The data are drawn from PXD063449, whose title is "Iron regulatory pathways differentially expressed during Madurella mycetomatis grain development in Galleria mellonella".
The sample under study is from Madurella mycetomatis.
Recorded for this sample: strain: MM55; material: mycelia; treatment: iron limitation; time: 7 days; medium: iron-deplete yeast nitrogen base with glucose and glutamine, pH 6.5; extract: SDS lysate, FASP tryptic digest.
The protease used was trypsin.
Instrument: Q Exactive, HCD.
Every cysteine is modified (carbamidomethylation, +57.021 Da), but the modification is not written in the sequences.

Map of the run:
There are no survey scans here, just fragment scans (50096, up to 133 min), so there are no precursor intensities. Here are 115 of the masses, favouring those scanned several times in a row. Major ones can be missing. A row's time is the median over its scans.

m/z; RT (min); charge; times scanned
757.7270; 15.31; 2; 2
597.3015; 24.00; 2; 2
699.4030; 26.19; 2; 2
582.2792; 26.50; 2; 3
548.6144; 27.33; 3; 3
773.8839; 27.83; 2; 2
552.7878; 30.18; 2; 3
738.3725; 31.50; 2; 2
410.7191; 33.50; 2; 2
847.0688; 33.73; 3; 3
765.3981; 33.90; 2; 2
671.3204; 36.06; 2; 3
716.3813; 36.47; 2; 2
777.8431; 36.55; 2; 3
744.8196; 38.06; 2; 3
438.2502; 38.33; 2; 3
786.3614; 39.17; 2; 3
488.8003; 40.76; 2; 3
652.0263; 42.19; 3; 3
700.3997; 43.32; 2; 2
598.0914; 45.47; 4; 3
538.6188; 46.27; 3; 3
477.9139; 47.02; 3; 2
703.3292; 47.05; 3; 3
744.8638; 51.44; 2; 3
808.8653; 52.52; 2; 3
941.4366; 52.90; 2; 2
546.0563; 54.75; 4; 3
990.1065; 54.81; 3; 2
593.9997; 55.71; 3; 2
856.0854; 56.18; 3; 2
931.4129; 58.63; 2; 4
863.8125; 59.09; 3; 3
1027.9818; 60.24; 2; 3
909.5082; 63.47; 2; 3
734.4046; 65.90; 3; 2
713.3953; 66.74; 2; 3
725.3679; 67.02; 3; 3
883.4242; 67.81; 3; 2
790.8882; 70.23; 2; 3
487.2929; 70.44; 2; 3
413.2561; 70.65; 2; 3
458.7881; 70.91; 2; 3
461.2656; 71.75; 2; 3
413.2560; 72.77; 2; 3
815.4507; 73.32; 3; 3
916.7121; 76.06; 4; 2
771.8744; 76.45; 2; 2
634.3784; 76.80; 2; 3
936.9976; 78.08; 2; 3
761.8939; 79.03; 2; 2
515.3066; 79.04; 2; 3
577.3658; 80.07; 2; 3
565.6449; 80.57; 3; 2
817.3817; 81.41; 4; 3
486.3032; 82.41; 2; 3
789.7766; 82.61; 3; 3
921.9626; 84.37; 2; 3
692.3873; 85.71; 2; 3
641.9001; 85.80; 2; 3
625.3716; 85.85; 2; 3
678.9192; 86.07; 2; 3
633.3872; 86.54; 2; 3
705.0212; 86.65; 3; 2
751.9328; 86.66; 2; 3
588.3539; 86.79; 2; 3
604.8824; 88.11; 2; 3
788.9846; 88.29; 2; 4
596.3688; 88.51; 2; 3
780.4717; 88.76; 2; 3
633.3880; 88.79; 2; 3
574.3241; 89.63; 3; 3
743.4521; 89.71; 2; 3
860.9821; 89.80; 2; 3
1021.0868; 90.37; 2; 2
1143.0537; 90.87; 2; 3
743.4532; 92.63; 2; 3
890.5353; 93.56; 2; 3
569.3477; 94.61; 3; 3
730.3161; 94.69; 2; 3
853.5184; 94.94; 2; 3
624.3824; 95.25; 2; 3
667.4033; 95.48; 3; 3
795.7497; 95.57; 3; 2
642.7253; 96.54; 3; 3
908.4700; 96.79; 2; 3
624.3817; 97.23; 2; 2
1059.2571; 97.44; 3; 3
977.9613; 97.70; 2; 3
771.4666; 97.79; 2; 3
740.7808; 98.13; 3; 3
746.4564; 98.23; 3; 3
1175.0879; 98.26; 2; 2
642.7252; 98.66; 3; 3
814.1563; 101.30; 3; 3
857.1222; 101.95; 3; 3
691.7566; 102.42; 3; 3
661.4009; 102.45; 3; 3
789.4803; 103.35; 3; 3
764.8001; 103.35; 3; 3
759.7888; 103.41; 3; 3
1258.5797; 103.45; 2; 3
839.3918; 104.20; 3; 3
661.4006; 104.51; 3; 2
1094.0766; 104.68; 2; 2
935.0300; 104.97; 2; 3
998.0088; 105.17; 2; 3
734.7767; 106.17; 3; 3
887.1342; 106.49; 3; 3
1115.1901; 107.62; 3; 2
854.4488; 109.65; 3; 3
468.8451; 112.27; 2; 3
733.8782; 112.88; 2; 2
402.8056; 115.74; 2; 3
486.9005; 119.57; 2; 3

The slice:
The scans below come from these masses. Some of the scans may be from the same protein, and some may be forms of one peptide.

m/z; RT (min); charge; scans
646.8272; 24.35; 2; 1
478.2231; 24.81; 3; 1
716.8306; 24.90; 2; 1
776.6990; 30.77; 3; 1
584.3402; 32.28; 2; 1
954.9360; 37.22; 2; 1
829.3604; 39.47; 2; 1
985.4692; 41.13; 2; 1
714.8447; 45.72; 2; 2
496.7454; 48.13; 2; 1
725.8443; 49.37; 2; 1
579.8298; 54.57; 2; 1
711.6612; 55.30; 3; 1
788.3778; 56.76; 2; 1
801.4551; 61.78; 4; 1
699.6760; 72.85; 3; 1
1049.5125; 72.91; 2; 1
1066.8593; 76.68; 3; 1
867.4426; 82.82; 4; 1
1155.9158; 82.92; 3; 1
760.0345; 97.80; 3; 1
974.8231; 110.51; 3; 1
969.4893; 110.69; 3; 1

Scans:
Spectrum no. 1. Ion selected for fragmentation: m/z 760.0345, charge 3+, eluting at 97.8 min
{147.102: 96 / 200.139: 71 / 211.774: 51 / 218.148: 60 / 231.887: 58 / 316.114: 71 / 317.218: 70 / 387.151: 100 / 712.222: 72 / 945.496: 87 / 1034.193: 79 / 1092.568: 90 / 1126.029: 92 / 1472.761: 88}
Explained peaks:
- y2 +AK, 218.148
- y3 +V, 317.218
- y9, 945.496
- y10 +F, 1092.568
- y2-H2O, 200.139
- internal DEA, 316.114
- internal DEAA, 387.151
Top hit: EMDNQELVNLFEDEAALVAK
Confidence: low
Could also be: none found
Source protein: Polyadenylate-binding protein (MMYC01_207525, A0A175VW94), if the peptide is right

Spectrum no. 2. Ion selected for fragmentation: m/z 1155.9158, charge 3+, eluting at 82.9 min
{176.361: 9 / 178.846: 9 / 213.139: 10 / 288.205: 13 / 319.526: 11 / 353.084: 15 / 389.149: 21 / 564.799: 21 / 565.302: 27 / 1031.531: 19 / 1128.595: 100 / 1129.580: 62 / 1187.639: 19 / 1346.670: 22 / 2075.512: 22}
Explained peaks:
- y9, 1031.531
- y10 +P, 1128.595
- y10++, 564.799
- b12, 1346.670
- y10++ 13C, 565.302
Top hit: VVDEGDTFRDIVIGEGEMFLLPPNTPHNPVR as its M+2 isotope
Confidence: low
Could also be: none found
Source protein: 3-hydroxyanthranilate 3,4-dioxygenase (BNA1, A0A175WEE8), if the peptide is right

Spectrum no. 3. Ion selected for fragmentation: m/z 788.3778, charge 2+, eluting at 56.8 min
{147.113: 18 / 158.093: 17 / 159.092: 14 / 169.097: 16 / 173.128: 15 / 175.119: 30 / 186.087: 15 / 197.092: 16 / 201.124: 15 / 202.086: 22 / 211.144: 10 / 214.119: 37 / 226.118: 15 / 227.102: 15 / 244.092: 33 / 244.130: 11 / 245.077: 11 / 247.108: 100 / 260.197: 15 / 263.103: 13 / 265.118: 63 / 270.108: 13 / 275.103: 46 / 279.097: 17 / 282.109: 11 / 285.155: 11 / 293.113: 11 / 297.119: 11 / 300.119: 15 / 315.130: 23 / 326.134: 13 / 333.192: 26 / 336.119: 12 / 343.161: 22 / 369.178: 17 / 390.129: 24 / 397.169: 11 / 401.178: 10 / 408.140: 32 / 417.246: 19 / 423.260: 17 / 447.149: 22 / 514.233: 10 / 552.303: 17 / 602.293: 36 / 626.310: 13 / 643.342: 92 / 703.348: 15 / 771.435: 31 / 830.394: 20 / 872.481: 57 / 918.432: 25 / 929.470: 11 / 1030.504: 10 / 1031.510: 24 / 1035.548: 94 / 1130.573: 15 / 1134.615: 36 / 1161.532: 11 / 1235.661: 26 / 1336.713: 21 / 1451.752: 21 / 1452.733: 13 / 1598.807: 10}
Explained peaks:
- y1 +K, 147.113
- y2 +I, 260.197
- y3 +Y, 423.260
- y4 +E, 552.303
- y6 +YD, 830.394
- y7 +V, 929.470
- y8 +T, 1030.504
- b2 +VN, 214.119
- b3 +E, 343.161
- b2-NH3, 197.092
- b3-NH3, 326.134
- b4-NH3, 397.169
- y8 13C, 1031.510
Top hit: VNEAMTVYDEYIK as its M+1 isotope
Confidence: high
Could also be: none found
Source protein: Polyadenylate-binding protein (MMYC01_207525, A0A175VW94)

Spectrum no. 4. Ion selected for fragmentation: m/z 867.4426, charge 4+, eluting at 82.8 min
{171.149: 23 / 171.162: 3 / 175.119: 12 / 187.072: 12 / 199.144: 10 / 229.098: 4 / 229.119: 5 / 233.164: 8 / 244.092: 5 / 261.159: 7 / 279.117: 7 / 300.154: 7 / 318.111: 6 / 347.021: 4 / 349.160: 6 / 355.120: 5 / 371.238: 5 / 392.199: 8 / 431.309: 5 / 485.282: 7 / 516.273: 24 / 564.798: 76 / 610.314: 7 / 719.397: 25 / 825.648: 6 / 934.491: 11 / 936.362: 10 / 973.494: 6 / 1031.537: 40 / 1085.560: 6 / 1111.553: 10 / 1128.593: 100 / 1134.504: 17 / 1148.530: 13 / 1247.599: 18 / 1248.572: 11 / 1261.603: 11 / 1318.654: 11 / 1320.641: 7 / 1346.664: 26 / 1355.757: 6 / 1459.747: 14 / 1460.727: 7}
Explained peaks:
- y1 +R, 175.119
- y3 +PV, 371.238
- y4 +N, 485.282
- y6 +PH, 719.397
- y8 +NT, 934.491
- y9 +P, 1031.537
- y9++, 516.273
- y10 +P, 1128.593
- y10++, 564.798
- b2 +VV, 199.144
- b10, 1134.504
- b11 +I, 1247.599
- b12 +V, 1346.664
- b13 +I, 1459.747
- y10-NH3, 1111.553
- a2, 171.149
- internal EG, 187.072
- internal DI, 229.119
- internal FL-CO, 233.164
- internal GEG, 244.092
- internal FL, 261.159
- internal MF, 279.117
- internal IGE, 300.154
- internal GEM, 318.111
- internal PHN, 349.160
- internal MFL, 392.199
Top hit: VVDEGDTFRDIVIGEGEMFLLPPNTPHNPVR as its M+3 isotope
Confidence: high
Could also be: none found
Source protein: 3-hydroxyanthranilate 3,4-dioxygenase (BNA1, A0A175WEE8)

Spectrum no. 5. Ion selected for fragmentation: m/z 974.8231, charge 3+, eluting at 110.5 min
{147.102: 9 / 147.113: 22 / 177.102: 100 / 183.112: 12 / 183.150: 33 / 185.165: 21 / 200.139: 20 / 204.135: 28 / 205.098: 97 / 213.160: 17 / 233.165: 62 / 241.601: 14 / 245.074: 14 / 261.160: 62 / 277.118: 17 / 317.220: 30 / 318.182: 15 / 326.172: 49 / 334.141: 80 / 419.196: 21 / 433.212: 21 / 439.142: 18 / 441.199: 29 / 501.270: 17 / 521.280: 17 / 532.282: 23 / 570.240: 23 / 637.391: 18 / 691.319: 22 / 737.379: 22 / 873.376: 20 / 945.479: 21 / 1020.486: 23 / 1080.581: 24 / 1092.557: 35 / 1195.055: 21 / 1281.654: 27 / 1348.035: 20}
Explained peaks:
- y1 +K, 147.113
- y3 +VA, 317.220
- y9, 945.479
- y10 +F, 1092.557
- b4, 419.196
- b5 +L, 532.282
- b9, 1020.486
- y2-H2O, 200.139
Top hit: ITGM(ox)LLEMDNQELVNLFEDEAALVAK
Confidence: high
Could also be: none found
Source protein: Polyadenylate-binding protein (MMYC01_207525, A0A175VW94)

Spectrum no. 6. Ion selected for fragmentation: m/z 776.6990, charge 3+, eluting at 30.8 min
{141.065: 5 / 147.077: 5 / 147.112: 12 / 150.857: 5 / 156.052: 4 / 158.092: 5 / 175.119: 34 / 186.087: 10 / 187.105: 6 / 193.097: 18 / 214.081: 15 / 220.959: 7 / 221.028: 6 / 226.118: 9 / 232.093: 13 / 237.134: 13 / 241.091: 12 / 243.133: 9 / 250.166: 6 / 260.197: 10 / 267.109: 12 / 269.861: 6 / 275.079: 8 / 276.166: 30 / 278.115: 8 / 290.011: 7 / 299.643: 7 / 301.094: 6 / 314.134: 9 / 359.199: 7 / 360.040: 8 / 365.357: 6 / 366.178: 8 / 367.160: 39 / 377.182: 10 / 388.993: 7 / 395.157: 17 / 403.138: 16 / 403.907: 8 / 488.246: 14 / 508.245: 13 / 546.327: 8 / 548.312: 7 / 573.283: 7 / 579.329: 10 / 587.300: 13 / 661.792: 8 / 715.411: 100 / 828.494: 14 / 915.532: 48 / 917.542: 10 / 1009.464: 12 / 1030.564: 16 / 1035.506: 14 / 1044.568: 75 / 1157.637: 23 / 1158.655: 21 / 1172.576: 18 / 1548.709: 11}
Explained peaks:
- y1 +K, 147.112
- y2 +I, 260.197
- y5 +GTQ, 546.327
- y9, 1035.506
- y10 +H, 1172.576
- b3 +GGC, 275.079
- b5 +GA, 403.138
- b11, 1009.464
Top hit: GGCGAVVHEAAFHCTDLGTQIK
Confidence: high
Could also be: none found
Source protein: 3-hydroxyanthranilate 3,4-dioxygenase (BNA1, A0A175WEE8)
Another precursor seems to contribute: SSGYIESLPSEVKR, charge 2, m/z 776.40; its peaks: y1 175.119, b3 232.093, b4 395.157, y6 715.411, y7 828.494, y9 1044.568

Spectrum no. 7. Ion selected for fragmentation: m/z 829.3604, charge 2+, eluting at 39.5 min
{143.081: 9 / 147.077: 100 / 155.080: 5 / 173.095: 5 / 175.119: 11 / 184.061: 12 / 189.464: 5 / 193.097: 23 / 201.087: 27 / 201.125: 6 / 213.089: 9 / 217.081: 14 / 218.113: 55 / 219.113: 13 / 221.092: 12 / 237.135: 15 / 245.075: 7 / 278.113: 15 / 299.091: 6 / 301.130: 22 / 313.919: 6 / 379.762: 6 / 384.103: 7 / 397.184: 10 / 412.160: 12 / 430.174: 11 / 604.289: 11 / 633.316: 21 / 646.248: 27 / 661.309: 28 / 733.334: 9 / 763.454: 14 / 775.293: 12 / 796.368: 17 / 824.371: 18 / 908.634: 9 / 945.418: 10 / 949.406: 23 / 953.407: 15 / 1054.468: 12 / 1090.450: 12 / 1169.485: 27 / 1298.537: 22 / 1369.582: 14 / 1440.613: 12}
Explained peaks:
- y1 +Q, 147.077
- y2 +A, 218.113
- b2 +GY, 221.092
- b3 +G, 278.113
- b6 +FVH, 661.309
- b7 +Y, 824.371
- b8 +E, 953.407
- b9 +T, 1054.468
- b10 +D, 1169.485
- b11 +E, 1298.537
- b12 +A, 1369.582
- b13 +A, 1440.613
- y2-NH3, 201.087
- a2, 193.097
- a6, 633.316
- internal AA, 143.081
- internal TD, 217.081
- internal VH, 237.135
- internal DE, 245.075
- internal HY, 301.130
- internal HYE-H2O, 412.160
- internal HYE, 430.174
Top hit: GYGFVHYETDEAAAQ
Confidence: very high
Could also be: none found
Source protein: Polyadenylate-binding protein (MMYC01_207525, A0A175VW94)

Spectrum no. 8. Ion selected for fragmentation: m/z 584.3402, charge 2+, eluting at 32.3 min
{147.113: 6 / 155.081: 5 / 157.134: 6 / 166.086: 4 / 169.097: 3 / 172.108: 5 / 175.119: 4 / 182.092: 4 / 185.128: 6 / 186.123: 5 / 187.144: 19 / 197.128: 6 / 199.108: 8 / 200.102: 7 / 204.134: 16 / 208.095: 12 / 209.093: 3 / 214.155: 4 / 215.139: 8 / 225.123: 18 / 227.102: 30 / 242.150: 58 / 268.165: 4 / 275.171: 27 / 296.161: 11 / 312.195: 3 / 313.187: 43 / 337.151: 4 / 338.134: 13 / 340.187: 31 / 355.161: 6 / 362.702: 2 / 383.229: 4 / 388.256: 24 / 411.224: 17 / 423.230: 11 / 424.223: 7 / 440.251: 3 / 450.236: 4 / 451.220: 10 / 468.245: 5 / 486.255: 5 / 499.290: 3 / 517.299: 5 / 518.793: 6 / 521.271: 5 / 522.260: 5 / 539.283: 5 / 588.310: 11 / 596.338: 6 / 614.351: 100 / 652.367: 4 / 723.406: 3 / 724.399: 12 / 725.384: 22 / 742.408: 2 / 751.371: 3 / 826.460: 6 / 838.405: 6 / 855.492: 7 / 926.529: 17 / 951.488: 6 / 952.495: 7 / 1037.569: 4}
Explained peaks:
- y1 +K, 147.113
- y2 +G, 204.134
- y3 +A, 275.171
- y4 +L, 388.256
- y5 +E, 517.299
- y6 +P, 614.351
- y7 +Q, 742.408
- y8 +L, 855.492
- y9 +A, 926.529
- b2 +IQ, 242.150
- b3 +A, 313.187
- y2-H2O, 186.123
- y5-H2O, 499.290
- y6-H2O, 596.338
- y7-H2O, 724.399
- y7-NH3, 725.384
- y7-H2O++, 362.702
- y10-NH3, 1037.569
- y10-H2O++, 518.793
- b2-NH3, 225.123
- b3-NH3, 296.161
- a2, 214.155
- internal AL-CO, 157.134
- internal QA-CO, 172.108
- internal AL, 185.128
- internal PE-CO, 199.108
- internal QA, 200.102
- internal PE-H2O, 209.093
- internal PE, 227.102
- internal QPE-H2O, 337.151
- internal PEL, 340.187
- internal QPE, 355.161
- internal PELA, 411.224
- internal LQPE, 468.245
Top hit: IQALQPELAGK
Confidence: very high
Could also be: none found
Source protein: Polyadenylate-binding protein (MMYC01_207525, A0A175VW94)
Another precursor seems to contribute: TILSYPASTGR, charge 2, m/z 583.31; its peaks: y1 175.119, b2 215.139, y6 588.310, y7 751.371, y8 838.405, y9 951.488

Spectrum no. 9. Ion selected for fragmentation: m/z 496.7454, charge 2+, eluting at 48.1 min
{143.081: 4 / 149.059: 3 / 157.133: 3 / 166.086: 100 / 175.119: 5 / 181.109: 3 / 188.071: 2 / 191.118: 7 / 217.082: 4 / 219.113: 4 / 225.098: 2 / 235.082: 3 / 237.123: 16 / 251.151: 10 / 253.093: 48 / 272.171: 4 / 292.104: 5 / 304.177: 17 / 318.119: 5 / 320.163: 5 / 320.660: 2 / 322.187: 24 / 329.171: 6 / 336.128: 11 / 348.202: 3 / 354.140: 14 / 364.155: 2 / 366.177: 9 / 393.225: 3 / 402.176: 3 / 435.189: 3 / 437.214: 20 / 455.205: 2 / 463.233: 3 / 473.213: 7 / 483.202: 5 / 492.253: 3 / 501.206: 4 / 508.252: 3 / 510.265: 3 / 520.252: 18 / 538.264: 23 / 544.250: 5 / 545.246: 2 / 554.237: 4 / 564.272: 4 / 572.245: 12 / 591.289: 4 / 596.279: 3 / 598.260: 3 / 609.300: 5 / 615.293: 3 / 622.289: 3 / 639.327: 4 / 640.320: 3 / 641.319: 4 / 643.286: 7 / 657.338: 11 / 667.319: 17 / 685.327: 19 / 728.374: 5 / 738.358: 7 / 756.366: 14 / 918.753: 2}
Explained peaks:
- y1 +F, 166.086
- y2 +A, 237.123
- b3 +ALH, 322.187
- b4 +D, 437.214
- b4++, 219.113
- b5 +T, 538.264
- b6 +F, 685.327
- b7 +A, 756.366
- b3-H2O, 304.177
- b5-H2O, 520.252
- b6-H2O, 667.319
- b7-H2O, 738.358
- a2, 157.133
- a5, 510.265
- a6, 657.338
- a7, 728.374
- internal AA, 143.081
- internal DT, 217.082
- internal HD-CO, 225.098
- internal LH, 251.151
- internal HD, 253.093
- internal TFA, 320.163
- internal HDT-H2O, 336.128
- internal HDT, 354.140
- internal LHD, 366.177
- internal DTFA, 435.189
- internal HDTF, 501.206
Top hit: ALHDTFAAF
Confidence: very high
Could also be: none found
Source protein: Polyadenylate-binding protein (MMYC01_207525, A0A175VW94)

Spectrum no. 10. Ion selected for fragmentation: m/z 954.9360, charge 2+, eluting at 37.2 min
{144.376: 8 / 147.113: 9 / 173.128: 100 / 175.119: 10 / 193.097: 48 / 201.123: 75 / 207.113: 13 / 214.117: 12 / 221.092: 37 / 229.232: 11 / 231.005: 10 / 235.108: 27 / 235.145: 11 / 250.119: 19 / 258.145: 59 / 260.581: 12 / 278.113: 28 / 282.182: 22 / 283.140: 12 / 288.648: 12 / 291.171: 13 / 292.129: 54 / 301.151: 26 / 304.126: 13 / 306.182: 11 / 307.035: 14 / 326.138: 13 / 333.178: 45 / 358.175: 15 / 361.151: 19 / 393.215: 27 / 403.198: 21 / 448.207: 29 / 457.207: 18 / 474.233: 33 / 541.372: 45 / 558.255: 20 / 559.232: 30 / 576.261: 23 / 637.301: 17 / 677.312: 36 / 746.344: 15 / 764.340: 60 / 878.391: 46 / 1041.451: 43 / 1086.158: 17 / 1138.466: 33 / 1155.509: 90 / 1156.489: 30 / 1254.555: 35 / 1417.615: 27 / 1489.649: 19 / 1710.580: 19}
Explained peaks:
- y1 +K, 147.113
- y3 +GE, 333.178
- y4 +D, 448.207
- y5 +Q, 576.261
- y6 +T, 677.312
- y7 +S, 764.340
- y8 +N, 878.391
- y9 +Y, 1041.451
- y10 +N, 1155.509
- y11 +V, 1254.555
- y12 +Y, 1417.615
- b2 +SL, 201.123
- b3 +G, 258.145
- y5-H2O, 558.255
- y5-NH3, 559.232
- y7-H2O, 746.344
- y10-NH3, 1138.466
- b4-H2O, 403.198
- b5-H2O, 474.233
- b6-H2O, 637.301
- a2, 173.128
- internal GY-CO, 193.097
- internal YA-CO, 207.113
- internal VN, 214.117
- internal GY, 221.092
- internal YA, 235.108
- internal NY-CO, 250.119
- internal NY, 278.113
- internal GYA, 292.129
Top hit: SLGYAYVNYNSTQDGEK
Confidence: very high
Could also be: none found
Source protein: Polyadenylate-binding protein (MMYC01_207525, A0A175VW94)

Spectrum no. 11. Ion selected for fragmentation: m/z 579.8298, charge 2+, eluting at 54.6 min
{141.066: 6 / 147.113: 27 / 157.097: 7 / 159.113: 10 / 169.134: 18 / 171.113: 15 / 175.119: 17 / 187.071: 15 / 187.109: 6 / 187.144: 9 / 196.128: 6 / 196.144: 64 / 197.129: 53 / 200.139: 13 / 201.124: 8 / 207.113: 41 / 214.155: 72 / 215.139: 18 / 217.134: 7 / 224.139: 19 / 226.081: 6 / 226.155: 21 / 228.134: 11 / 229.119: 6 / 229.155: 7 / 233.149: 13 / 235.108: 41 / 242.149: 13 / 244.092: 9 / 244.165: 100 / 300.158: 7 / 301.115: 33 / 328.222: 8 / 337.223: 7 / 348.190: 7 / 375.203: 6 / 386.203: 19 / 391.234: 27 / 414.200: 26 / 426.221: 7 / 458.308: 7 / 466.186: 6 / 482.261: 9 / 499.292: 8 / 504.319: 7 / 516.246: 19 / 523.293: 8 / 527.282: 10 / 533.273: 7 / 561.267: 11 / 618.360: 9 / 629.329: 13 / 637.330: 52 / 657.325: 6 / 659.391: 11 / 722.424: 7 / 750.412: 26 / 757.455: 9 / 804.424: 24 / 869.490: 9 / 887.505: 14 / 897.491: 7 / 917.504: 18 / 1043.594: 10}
Explained peaks:
- y1 +K, 147.113
- y2 +P, 244.165
- y3 +F, 391.234
- y4 +L, 504.319
- y5 +N, 618.360
- y7 +GE, 804.424
- y8 +L, 917.504
- b2 +QI, 242.149
- y2-H2O, 226.155
- b2-H2O, 224.139
- b3-H2O, 337.223
- b6-H2O, 637.330
- b7-H2O, 750.412
- a2, 214.155
- internal LGE, 300.158
- internal GEN, 301.115
- internal NLF, 375.203
- internal LGEN, 414.200
Top hit: QILGENLFPK
Confidence: very high
Could also be: none found
Source protein: Polyadenylate-binding protein (MMYC01_207525, A0A175VW94)

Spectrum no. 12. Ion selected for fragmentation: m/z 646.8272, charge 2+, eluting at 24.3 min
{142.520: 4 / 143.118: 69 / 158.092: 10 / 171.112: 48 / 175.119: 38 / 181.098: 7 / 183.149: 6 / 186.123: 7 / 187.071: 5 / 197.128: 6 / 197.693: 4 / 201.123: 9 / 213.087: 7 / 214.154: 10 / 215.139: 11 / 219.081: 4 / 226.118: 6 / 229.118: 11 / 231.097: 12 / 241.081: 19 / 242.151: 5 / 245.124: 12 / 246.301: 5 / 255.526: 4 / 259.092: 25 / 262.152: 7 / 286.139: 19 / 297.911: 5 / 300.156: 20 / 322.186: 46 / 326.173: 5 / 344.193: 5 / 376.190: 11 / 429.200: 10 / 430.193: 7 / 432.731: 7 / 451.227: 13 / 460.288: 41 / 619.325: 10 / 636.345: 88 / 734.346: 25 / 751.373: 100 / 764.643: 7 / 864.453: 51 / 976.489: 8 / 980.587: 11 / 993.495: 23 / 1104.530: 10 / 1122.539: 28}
Explained peaks:
- y1 +R, 175.119
- y2 +F, 322.186
- y3 +E, 451.227
- y5 +GK, 636.345
- y6 +N(deam), 751.373
- y6++, 376.190
- y7 +L, 864.453
- y7++, 432.731
- y8 +E, 993.495
- y9 +E, 1122.539
- b2 +AV, 171.112
- b3 +E, 300.156
- b4 +E, 429.200
- y1-NH3, 158.092
- y5-NH3, 619.325
- y6-NH3, 734.346
- y9-H2O, 1104.530
- a2, 143.118
- internal GK, 186.123
- internal VE-CO, 201.123
- internal VE, 229.118
- internal EE-CO, 231.097
- internal EE-H2O, 241.081
- internal EE, 259.092
- internal LN(deam)G, 286.139
- internal N(deam)GKE, 430.193
Top hit: AVEELN(deam)GKEFR
Confidence: very high
Could also be: none found
Source protein: Polyadenylate-binding protein (MMYC01_207525, A0A175VW94)

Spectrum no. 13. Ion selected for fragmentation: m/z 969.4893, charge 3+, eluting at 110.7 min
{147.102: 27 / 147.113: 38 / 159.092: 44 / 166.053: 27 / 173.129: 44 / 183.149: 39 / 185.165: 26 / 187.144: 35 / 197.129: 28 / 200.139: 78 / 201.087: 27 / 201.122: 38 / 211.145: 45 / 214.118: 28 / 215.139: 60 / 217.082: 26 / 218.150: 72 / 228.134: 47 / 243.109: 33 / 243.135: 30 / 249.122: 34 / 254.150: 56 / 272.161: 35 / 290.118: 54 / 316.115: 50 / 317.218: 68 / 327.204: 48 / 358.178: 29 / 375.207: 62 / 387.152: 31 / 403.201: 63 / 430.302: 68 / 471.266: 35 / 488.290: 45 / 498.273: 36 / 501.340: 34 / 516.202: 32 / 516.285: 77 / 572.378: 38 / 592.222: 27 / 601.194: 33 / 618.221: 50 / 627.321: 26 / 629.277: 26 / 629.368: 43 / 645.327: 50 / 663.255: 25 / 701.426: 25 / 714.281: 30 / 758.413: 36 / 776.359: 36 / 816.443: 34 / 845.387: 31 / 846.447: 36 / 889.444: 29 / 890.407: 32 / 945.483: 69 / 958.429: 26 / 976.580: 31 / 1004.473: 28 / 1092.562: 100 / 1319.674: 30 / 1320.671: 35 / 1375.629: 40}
Against scan 5, this peptide measures about 16.00 Da lighter. Shared peaks include that scan's y1, y3, y9 and y10. Shifted by that mass: scan 5's b4 to 403.201, b5 to 516.285, b9 to 1004.473.
Explained peaks:
- y1 +K, 147.113
- y2 +A, 218.150
- y3 +V, 317.218
- y4 +L, 430.302
- y5 +A, 501.340
- y6 +A, 572.378
- y7 +E, 701.426
- y8 +D, 816.443
- y9 +E, 945.483
- y10 +F, 1092.562
- y12 +NL, 1319.674
- b2 +IT, 215.139
- b3 +G, 272.161
- b4 +M, 403.201
- b5 +L, 516.285
- b6 +L, 629.368
- b7 +E, 758.413
- b8 +M, 889.444
- b9 +D, 1004.473
- b12 +NQE, 1375.629
- y2-H2O, 200.139
- y2-NH3, 201.122
- b2-H2O, 197.129
- b3-H2O, 254.150
- b5-H2O, 498.273
- a2, 187.144
- a4, 375.207
- a5, 488.290
- internal EA, 201.087
- internal VN, 214.118
- internal NL, 228.134
- internal NQ, 243.109
- internal LE, 243.135
- internal TGM, 290.118
- internal DEA, 316.115
- internal LVN, 327.204
- internal DEAA, 387.152
- y12 13C, 1320.671
Top hit: ITGMLLEMDNQELVNLFEDEAALVAK
Confidence: very high
Could also be: none found
Source protein: Polyadenylate-binding protein (MMYC01_207525, A0A175VW94)

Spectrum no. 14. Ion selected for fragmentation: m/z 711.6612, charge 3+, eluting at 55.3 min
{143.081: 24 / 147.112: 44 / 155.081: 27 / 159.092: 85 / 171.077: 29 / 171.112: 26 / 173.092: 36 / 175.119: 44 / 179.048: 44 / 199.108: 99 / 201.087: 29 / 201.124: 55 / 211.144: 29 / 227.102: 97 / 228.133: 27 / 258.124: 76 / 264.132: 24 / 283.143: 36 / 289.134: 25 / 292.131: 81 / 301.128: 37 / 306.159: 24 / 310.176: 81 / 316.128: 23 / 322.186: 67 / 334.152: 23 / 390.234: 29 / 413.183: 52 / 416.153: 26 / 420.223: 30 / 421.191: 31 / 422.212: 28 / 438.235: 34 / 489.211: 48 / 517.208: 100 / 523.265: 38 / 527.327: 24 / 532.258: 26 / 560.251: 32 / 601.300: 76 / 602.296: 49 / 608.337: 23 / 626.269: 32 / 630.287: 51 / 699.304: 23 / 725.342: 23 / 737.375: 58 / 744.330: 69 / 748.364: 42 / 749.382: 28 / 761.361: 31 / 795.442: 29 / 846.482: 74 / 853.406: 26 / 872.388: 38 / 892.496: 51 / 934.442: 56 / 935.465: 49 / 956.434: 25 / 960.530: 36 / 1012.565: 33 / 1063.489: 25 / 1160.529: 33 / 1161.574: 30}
Explained peaks:
- y1 +K, 147.112
- y2 +Y, 310.176
- y3 +Q, 438.235
- y4 +Y, 601.300
- y5 +F, 748.364
- y6 +W, 934.442
- y7 +E, 1063.489
- y8 +P, 1160.529
- b4, 517.208
- b5 +I, 630.287
- b6 +N, 744.330
- b7 +Q, 872.388
- y3-H2O, 420.223
- a4, 489.211
- a5, 602.296
- internal PEW, 413.183
- internal DYH, 416.153
- internal PEWF, 560.251
- imm W, 159.092
Top hit: TDYHINQTPEWFYQYK
Confidence: very high
Could also be: none found
Source protein: 3-hydroxyanthranilate 3,4-dioxygenase (BNA1, A0A175WEE8)
Another precursor seems to contribute: VHGM(ox)ANVQAEELVEFASGVK, charge 3, m/z 711.02; its peaks: y4 390.234, y6 608.337, b6 626.269, b7 725.342

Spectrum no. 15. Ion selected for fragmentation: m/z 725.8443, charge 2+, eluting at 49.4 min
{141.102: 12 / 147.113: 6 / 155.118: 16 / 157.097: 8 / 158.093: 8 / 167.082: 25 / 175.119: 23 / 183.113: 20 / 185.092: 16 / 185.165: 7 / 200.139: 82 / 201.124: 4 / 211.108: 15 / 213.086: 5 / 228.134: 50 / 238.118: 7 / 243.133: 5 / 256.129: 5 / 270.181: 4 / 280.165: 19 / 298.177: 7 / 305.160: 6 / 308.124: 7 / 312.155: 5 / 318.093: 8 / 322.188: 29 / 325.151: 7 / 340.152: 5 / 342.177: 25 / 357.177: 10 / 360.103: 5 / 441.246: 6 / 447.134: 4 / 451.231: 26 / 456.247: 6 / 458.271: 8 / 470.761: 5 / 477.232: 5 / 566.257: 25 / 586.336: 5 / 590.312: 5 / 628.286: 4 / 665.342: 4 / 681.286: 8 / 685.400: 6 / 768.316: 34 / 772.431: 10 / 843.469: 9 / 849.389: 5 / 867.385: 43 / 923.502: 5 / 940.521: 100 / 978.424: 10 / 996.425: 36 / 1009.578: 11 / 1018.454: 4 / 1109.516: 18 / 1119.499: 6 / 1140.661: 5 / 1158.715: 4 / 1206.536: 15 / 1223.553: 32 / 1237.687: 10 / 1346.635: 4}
Explained peaks:
- y1 +R, 175.119
- y2 +F, 322.188
- y3 +E, 451.231
- y4 +D, 566.257
- y5 +D, 681.286
- y6 +S, 768.316
- y7 +V, 867.385
- y8 +E, 996.425
- y9 +L, 1109.516
- y10 +N, 1223.553
- b2 +NI, 228.134
- b3 +N, 342.177
- y1-NH3, 158.093
- y2-NH3, 305.160
- y8-H2O, 978.424
- y10-NH3, 1206.536
- b2-NH3, 211.108
- b3-NH3, 325.151
- a2, 200.139
- internal LE, 243.133
- internal SDD, 318.093
- internal NLE, 357.177
- internal DDE, 360.103
- internal SDDE, 447.134
- internal NLEV, 456.247
Top hit: NINLEVSDDEFR
Confidence: very high
Could also be: none found
Source protein: Polyadenylate-binding protein (MMYC01_207525, A0A175VW94)

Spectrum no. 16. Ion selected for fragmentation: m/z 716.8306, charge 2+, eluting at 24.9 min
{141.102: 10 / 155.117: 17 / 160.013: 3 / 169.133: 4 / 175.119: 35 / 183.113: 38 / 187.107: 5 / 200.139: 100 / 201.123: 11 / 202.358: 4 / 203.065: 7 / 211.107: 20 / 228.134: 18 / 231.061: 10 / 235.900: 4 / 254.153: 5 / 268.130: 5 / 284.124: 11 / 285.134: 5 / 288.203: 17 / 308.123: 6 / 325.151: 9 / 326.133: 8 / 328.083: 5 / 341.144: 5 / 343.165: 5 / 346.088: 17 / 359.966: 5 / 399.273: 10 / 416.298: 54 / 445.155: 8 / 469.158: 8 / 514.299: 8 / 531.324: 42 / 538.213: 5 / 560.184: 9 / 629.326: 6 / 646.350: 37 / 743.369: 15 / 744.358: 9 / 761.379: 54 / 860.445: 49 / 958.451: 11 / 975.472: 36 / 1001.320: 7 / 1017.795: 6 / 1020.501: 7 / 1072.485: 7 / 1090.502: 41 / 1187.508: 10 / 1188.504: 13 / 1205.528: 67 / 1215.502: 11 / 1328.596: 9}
Explained peaks:
- y1 +R, 175.119
- y2 +L, 288.203
- y3 +K, 416.298
- y4 +D, 531.324
- y5 +D, 646.350
- y6 +D, 761.379
- y7 +V, 860.445
- y8 +D, 975.472
- y9 +D, 1090.502
- y10 +D, 1205.528
- b2 +NL, 228.134
- b3 +D, 343.165
- y3-NH3, 399.273
- y4-NH3, 514.299
- y5-NH3, 629.326
- y6-H2O, 743.369
- y6-NH3, 744.358
- y8-NH3, 958.451
- y9-H2O, 1072.485
- y10-H2O, 1187.508
- y10-NH3, 1188.504
- b2-NH3, 211.107
- b3-H2O, 325.151
- b3-NH3, 326.133
- a2, 200.139
- internal DD-CO, 203.065
- internal DD, 231.061
- internal DDD, 346.088
- internal DDDV, 445.155
Top hit: NLDDDVDDDKLR
Confidence: very high
Could also be: none found
Source protein: Polyadenylate-binding protein (MMYC01_207525, A0A175VW94)

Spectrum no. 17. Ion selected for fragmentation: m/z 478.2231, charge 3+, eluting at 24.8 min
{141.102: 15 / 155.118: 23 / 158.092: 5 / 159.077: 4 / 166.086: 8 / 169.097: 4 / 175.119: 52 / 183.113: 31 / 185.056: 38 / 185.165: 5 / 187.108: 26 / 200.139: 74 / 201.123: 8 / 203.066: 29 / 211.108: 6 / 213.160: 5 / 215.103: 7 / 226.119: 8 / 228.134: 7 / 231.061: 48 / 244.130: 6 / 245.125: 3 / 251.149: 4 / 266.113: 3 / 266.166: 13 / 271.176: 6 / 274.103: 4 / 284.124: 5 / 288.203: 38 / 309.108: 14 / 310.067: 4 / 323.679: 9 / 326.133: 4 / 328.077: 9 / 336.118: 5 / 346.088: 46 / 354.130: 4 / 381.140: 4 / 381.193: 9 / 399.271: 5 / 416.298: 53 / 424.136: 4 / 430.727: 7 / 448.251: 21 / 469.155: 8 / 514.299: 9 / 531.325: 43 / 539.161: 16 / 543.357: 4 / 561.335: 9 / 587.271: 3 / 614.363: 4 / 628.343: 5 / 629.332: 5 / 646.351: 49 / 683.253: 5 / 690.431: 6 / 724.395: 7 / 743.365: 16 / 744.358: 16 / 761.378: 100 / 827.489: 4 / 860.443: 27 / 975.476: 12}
The same neutral mass as scan 16, at another charge and at about the same time. Shared peaks include scan 16's y1, y2, y3, y4, y5, y6, y7 and y8.
Explained peaks:
- y1 +R, 175.119
- y2 +L, 288.203
- y3 +K, 416.298
- y4 +D, 531.325
- y4++, 266.166
- y5 +D, 646.351
- y5++, 323.679
- y6 +D, 761.378
- y6++, 381.193
- y7 +V, 860.443
- y7++, 430.727
- y8 +D, 975.476
- b2 +NL, 228.134
- y1-NH3, 158.092
- y2-NH3, 271.176
- y3-NH3, 399.271
- y4-NH3, 514.299
- y5-H2O, 628.343
- y6-H2O, 743.365
- y6-NH3, 744.358
- b2-NH3, 211.108
- b3-NH3, 326.133
- a2, 200.139
- internal DV-CO, 187.108
- internal DD-CO, 203.066
- internal DV, 215.103
- internal DD, 231.061
- internal DK, 244.130
- internal DDD, 346.088
Top hit: NLDDDVDDDKLR
Confidence: very high
Could also be: none found
Source protein: Polyadenylate-binding protein (MMYC01_207525, A0A175VW94)

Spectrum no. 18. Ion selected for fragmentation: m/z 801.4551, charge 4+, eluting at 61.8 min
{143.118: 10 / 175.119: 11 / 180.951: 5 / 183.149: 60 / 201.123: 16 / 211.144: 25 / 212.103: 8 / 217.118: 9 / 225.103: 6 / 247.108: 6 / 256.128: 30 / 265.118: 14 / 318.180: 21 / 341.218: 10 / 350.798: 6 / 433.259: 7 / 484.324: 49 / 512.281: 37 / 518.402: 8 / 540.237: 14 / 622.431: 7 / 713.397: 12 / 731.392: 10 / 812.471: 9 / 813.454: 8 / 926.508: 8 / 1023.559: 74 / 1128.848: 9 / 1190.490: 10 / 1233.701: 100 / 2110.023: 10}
Explained peaks: nothing assigned
Top hit: no confident match

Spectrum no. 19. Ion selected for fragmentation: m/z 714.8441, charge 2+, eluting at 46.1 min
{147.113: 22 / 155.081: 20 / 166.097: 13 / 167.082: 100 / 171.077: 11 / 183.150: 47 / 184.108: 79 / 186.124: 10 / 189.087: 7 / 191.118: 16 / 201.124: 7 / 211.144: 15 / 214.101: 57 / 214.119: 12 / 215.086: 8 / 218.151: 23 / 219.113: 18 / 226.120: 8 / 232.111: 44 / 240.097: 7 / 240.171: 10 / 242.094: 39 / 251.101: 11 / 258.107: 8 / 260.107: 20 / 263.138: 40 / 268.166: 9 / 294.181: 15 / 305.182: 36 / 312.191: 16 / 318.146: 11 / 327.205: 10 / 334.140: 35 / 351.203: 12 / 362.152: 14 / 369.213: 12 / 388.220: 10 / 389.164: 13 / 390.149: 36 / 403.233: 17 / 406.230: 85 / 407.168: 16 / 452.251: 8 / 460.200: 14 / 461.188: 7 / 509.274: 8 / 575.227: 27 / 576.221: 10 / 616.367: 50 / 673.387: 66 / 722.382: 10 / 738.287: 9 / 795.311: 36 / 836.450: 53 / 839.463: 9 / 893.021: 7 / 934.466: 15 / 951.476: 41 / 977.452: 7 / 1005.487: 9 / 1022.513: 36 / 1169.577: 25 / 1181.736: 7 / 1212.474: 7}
Explained peaks:
- y1 +K, 147.113
- y2 +A, 218.151
- y3 +S, 305.182
- y4 +T, 406.230
- y6 +PI, 616.367
- y7 +G, 673.387
- y8 +Y, 836.450
- y9 +D, 951.476
- y10 +A, 1022.513
- y11 +F, 1169.577
- b2 +QM, 260.107
- b3 +F, 407.168
- y2-NH3, 201.124
- y4-H2O, 388.220
- y10-NH3, 1005.487
- b2-H2O, 242.094
- b3-H2O, 389.164
- b3-NH3, 390.149
- b4-H2O, 460.200
- b4-NH3, 461.188
- b5-H2O, 575.227
- b6-H2O, 738.287
- b7-H2O, 795.311
- a2, 232.111
- internal GP, 155.081
- internal TS-H2O, 171.077
- internal PI-CO, 183.150
- internal TS, 189.087
- internal FA-CO, 191.118
- internal PI, 211.144
- internal FA, 219.113
- internal GPI, 268.166
- internal PIT-H2O, 294.181
- internal PIT, 312.191
- internal YGP, 318.146
- internal FAD, 334.140
- internal GPIT, 369.213
Top hit: QMFADYGPITSAK
Confidence: very high
Could also be: none found
Source protein: Polyadenylate-binding protein (MMYC01_207525, A0A175VW94)

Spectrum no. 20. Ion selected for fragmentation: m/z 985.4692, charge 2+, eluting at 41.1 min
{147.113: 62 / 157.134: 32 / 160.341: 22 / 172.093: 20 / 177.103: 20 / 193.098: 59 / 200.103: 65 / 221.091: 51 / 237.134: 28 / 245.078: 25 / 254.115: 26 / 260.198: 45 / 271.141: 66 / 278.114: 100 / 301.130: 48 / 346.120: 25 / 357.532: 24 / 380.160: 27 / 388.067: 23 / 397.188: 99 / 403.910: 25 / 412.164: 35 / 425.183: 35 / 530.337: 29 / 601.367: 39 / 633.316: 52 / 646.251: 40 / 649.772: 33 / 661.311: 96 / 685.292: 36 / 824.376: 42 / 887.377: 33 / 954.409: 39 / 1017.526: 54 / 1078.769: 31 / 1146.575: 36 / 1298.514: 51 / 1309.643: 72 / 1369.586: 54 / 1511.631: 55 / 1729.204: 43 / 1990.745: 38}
Against scan 7, the neutral mass is about 312.22 Da heavier. Shared peaks include scan 7's b2, b3, b6, b7 and b12.
Explained peaks:
- y1 +K, 147.113
- y2 +I, 260.198
- y6, 601.367
- y10, 1017.526
- y11 +E, 1146.575
- y12 +Y, 1309.643
- b2 +GY, 221.091
- b3 +G, 278.114
- b4 +F, 425.183
- b6 +VH, 661.311
- b7 +Y, 824.376
- b11++, 649.772
- b12 +A, 1369.586
- b12++, 685.292
- a2, 193.098
- a4, 397.188
- a6, 633.316
- internal AQ, 200.103
- internal VH, 237.134
- internal DE, 245.078
- internal AAQ, 271.141
- internal HY, 301.130
Top hit: GYGFVHYETDEAAAQAIK
Confidence: very high
Could also be: none found
Source protein: Polyadenylate-binding protein (MMYC01_207525, A0A175VW94)

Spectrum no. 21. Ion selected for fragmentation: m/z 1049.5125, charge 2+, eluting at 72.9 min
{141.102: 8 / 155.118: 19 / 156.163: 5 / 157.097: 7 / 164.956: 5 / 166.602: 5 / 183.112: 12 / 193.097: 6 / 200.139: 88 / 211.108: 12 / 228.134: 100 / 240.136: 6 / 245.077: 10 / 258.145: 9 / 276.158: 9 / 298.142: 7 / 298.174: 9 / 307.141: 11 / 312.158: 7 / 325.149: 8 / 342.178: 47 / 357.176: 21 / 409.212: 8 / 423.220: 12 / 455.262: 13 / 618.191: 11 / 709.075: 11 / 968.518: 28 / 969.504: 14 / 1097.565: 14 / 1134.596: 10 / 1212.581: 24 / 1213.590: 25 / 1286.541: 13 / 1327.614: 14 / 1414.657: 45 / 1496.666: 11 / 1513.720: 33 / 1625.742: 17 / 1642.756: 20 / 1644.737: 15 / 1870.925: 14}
Explained peaks:
- y2 +EK, 276.158
- y3 +F, 423.220
- y7, 968.518
- y8 +E, 1097.565
- y9 +D, 1212.581
- y10 +D, 1327.614
- y11 +S, 1414.657
- y12 +V, 1513.720
- y13 +E, 1642.756
- b2 +NI, 228.134
- b3 +N, 342.178
- b4 +L, 455.262
- y2-H2O, 258.145
- y13-NH3, 1625.742
- b2-NH3, 211.108
- b3-NH3, 325.149
- a2, 200.139
- internal DE, 245.077
- internal NLE, 357.176
- y9 13C, 1213.590
Top hit: NINLEVSDDEFRELFEK as its M+1 isotope
Confidence: very high
Could also be: none found
Source protein: Polyadenylate-binding protein (MMYC01_207525, A0A175VW94)

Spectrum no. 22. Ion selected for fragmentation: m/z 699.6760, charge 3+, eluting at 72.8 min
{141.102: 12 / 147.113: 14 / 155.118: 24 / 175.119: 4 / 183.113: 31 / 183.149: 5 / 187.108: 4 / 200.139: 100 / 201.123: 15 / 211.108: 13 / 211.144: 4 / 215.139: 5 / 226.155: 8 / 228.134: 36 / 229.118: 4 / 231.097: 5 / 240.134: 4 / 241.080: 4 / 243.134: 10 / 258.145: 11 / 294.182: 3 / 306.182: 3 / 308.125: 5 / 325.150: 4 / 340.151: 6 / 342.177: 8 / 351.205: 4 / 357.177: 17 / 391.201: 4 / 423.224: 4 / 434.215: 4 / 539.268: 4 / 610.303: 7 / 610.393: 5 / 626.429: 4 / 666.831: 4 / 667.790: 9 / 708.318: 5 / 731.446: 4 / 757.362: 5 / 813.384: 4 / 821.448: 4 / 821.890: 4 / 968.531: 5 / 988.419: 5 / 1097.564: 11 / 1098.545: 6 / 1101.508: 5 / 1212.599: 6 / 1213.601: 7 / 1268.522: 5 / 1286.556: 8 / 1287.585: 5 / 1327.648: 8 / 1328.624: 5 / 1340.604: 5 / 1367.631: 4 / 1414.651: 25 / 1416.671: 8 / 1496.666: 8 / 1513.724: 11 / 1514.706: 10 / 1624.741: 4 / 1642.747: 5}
Relative to scan 15, this peptide measures about 646.33 Da heavier. The peaks in common include that scan's b2 and b3. Shifted by that mass: scan 15's y1 to 821.448 (y6 here), y2 to 968.531 (y7 here), y3 to 1097.564 (y8 here), y4 to 1212.599 (y9 here), y6 to 1414.651 (y11 here).
Explained peaks:
- y1 +K, 147.113
- y3 +FE, 423.224
- y6 +REL, 821.448
- y7 +F, 968.531
- y8 +E, 1097.564
- y9 +D, 1212.599
- y11 +SD, 1414.651
- y12 +V, 1513.724
- y12++, 757.362
- y13 +E, 1642.747
- y13++, 821.890
- b2 +NI, 228.134
- b3 +N, 342.177
- y2-H2O, 258.145
- y13-H2O, 1624.741
- b2-NH3, 211.108
- b3-NH3, 325.150
- b12-NH3++, 708.318
- a2, 200.139
- internal VS, 187.108
- internal EV-CO, 201.123
- internal LE-CO, 215.139
- internal EV, 229.118
- internal LE, 243.134
- internal NLE, 357.177
- y9 13C, 1213.601
Top hit: NINLEVSDDEFRELFEK
Confidence: very high
Could also be: none found
Source protein: Polyadenylate-binding protein (MMYC01_207525, A0A175VW94)

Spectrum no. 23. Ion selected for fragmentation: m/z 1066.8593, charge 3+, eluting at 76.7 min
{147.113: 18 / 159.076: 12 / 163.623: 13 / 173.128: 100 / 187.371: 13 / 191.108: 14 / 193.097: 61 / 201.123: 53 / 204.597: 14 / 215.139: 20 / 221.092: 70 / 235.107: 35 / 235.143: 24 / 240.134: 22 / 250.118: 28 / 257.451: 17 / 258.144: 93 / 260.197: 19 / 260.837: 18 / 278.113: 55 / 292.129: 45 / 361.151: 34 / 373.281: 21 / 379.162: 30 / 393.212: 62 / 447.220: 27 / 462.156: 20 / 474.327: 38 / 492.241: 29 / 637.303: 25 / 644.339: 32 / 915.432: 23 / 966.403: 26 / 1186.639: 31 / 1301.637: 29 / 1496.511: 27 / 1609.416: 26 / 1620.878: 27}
Explained peaks:
- y1 +K, 147.113
- y2 +I, 260.197
- y3 +L, 373.281
- y4 +T, 474.327
- y14, 1620.878
- b2 +SL, 201.123
- b3 +G, 258.144
- b5 +YA, 492.241
- b3-H2O, 240.134
- b6-H2O, 637.303
- a2, 173.128
- internal GYA, 292.129
- internal NYT-H2O, 361.151
- internal NYT, 379.162
Top hit: SLGYAYVNYNSTQDGEKALEELNYTLIK as its M+2 isotope
Confidence: very low
Could also be: SLGYAYVN(deam)YNSTQDGEKALEELNYTLIK as its M+1 isotope (very low); SLGYAYVNYN(deam)STQDGEKALEELNYTLIK as its M+1 isotope (very low); SLGYAYVNYNSTQ(deam)DGEKALEELNYTLIK as its M+1 isotope (very low)
Either deamidation, or the instrument picked a heavier isotope.
Source protein: Polyadenylate-binding protein (MMYC01_207525, A0A175VW94)

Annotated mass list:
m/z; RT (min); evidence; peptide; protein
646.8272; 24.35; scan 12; AVEELN(deam)GKEFR; Polyadenylate-binding protein (A0A175VW94)
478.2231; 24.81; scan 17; NLDDDVDDDKLR; Polyadenylate-binding protein (A0A175VW94)
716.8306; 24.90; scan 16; NLDDDVDDDKLR; Polyadenylate-binding protein (A0A175VW94)
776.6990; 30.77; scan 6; GGCGAVVHEAAFHCTDLGTQIK; BNA1
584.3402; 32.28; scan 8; IQALQPELAGK; Polyadenylate-binding protein (A0A175VW94)
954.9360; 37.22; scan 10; SLGYAYVNYNSTQDGEK; Polyadenylate-binding protein (A0A175VW94)
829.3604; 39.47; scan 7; GYGFVHYETDEAAAQ; Polyadenylate-binding protein (A0A175VW94)
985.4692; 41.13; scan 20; GYGFVHYETDEAAAQAIK; Polyadenylate-binding protein (A0A175VW94)
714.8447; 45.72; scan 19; QMFADYGPITSAK; Polyadenylate-binding protein (A0A175VW94)
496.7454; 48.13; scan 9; ALHDTFAAF; Polyadenylate-binding protein (A0A175VW94)
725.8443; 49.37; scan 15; NINLEVSDDEFR; Polyadenylate-binding protein (A0A175VW94)
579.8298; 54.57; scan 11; QILGENLFPK; Polyadenylate-binding protein (A0A175VW94)
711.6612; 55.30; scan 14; TDYHINQTPEWFYQYK; BNA1
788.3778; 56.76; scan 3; VNEAMTVYDEYIK as its M+1 isotope; Polyadenylate-binding protein (A0A175VW94)
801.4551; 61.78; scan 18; unlabelled; -
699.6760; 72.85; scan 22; NINLEVSDDEFRELFEK; Polyadenylate-binding protein (A0A175VW94)
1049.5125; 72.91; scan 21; NINLEVSDDEFRELFEK as its M+1 isotope; Polyadenylate-binding protein (A0A175VW94)
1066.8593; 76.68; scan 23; SLGYAYVNYNSTQDGEKALEELNYTLIK as its M+2 isotope (uncertain); Polyadenylate-binding protein (A0A175VW94)
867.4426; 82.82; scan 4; VVDEGDTFRDIVIGEGEMFLLPPNTPHNPVR as its M+3 isotope; BNA1
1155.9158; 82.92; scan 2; VVDEGDTFRDIVIGEGEMFLLPPNTPHNPVR as its M+2 isotope (uncertain); BNA1, if the peptide is right
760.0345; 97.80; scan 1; EMDNQELVNLFEDEAALVAK (uncertain); Polyadenylate-binding protein (A0A175VW94), if the peptide is right
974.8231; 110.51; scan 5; ITGM(ox)LLEMDNQELVNLFEDEAALVAK; Polyadenylate-binding protein (A0A175VW94)
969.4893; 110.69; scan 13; ITGMLLEMDNQELVNLFEDEAALVAK; Polyadenylate-binding protein (A0A175VW94)

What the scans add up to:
- Scans 3, 5, 7, 8, 9, 10, 11, 12, 13, 15, 16, 17, 19, 20, 21, 22 and 23: 14 peptides of Polyadenylate-binding protein (MMYC01_207525, A0A175VW94). These scans cover residues 105-132, 168-176, 194-211, 252-268, 302-312, 355-379 and 689-748 of its 775 residues. Scan 1 may belong here too.
- Scans 4, 6 and 14: 3 peptides of 3-hydroxyanthranilate 3,4-dioxygenase (BNA1, A0A175WEE8). These scans cover residues 64-79, 86-116 and 146-167 of its 205 residues. Scan 2 may belong here too.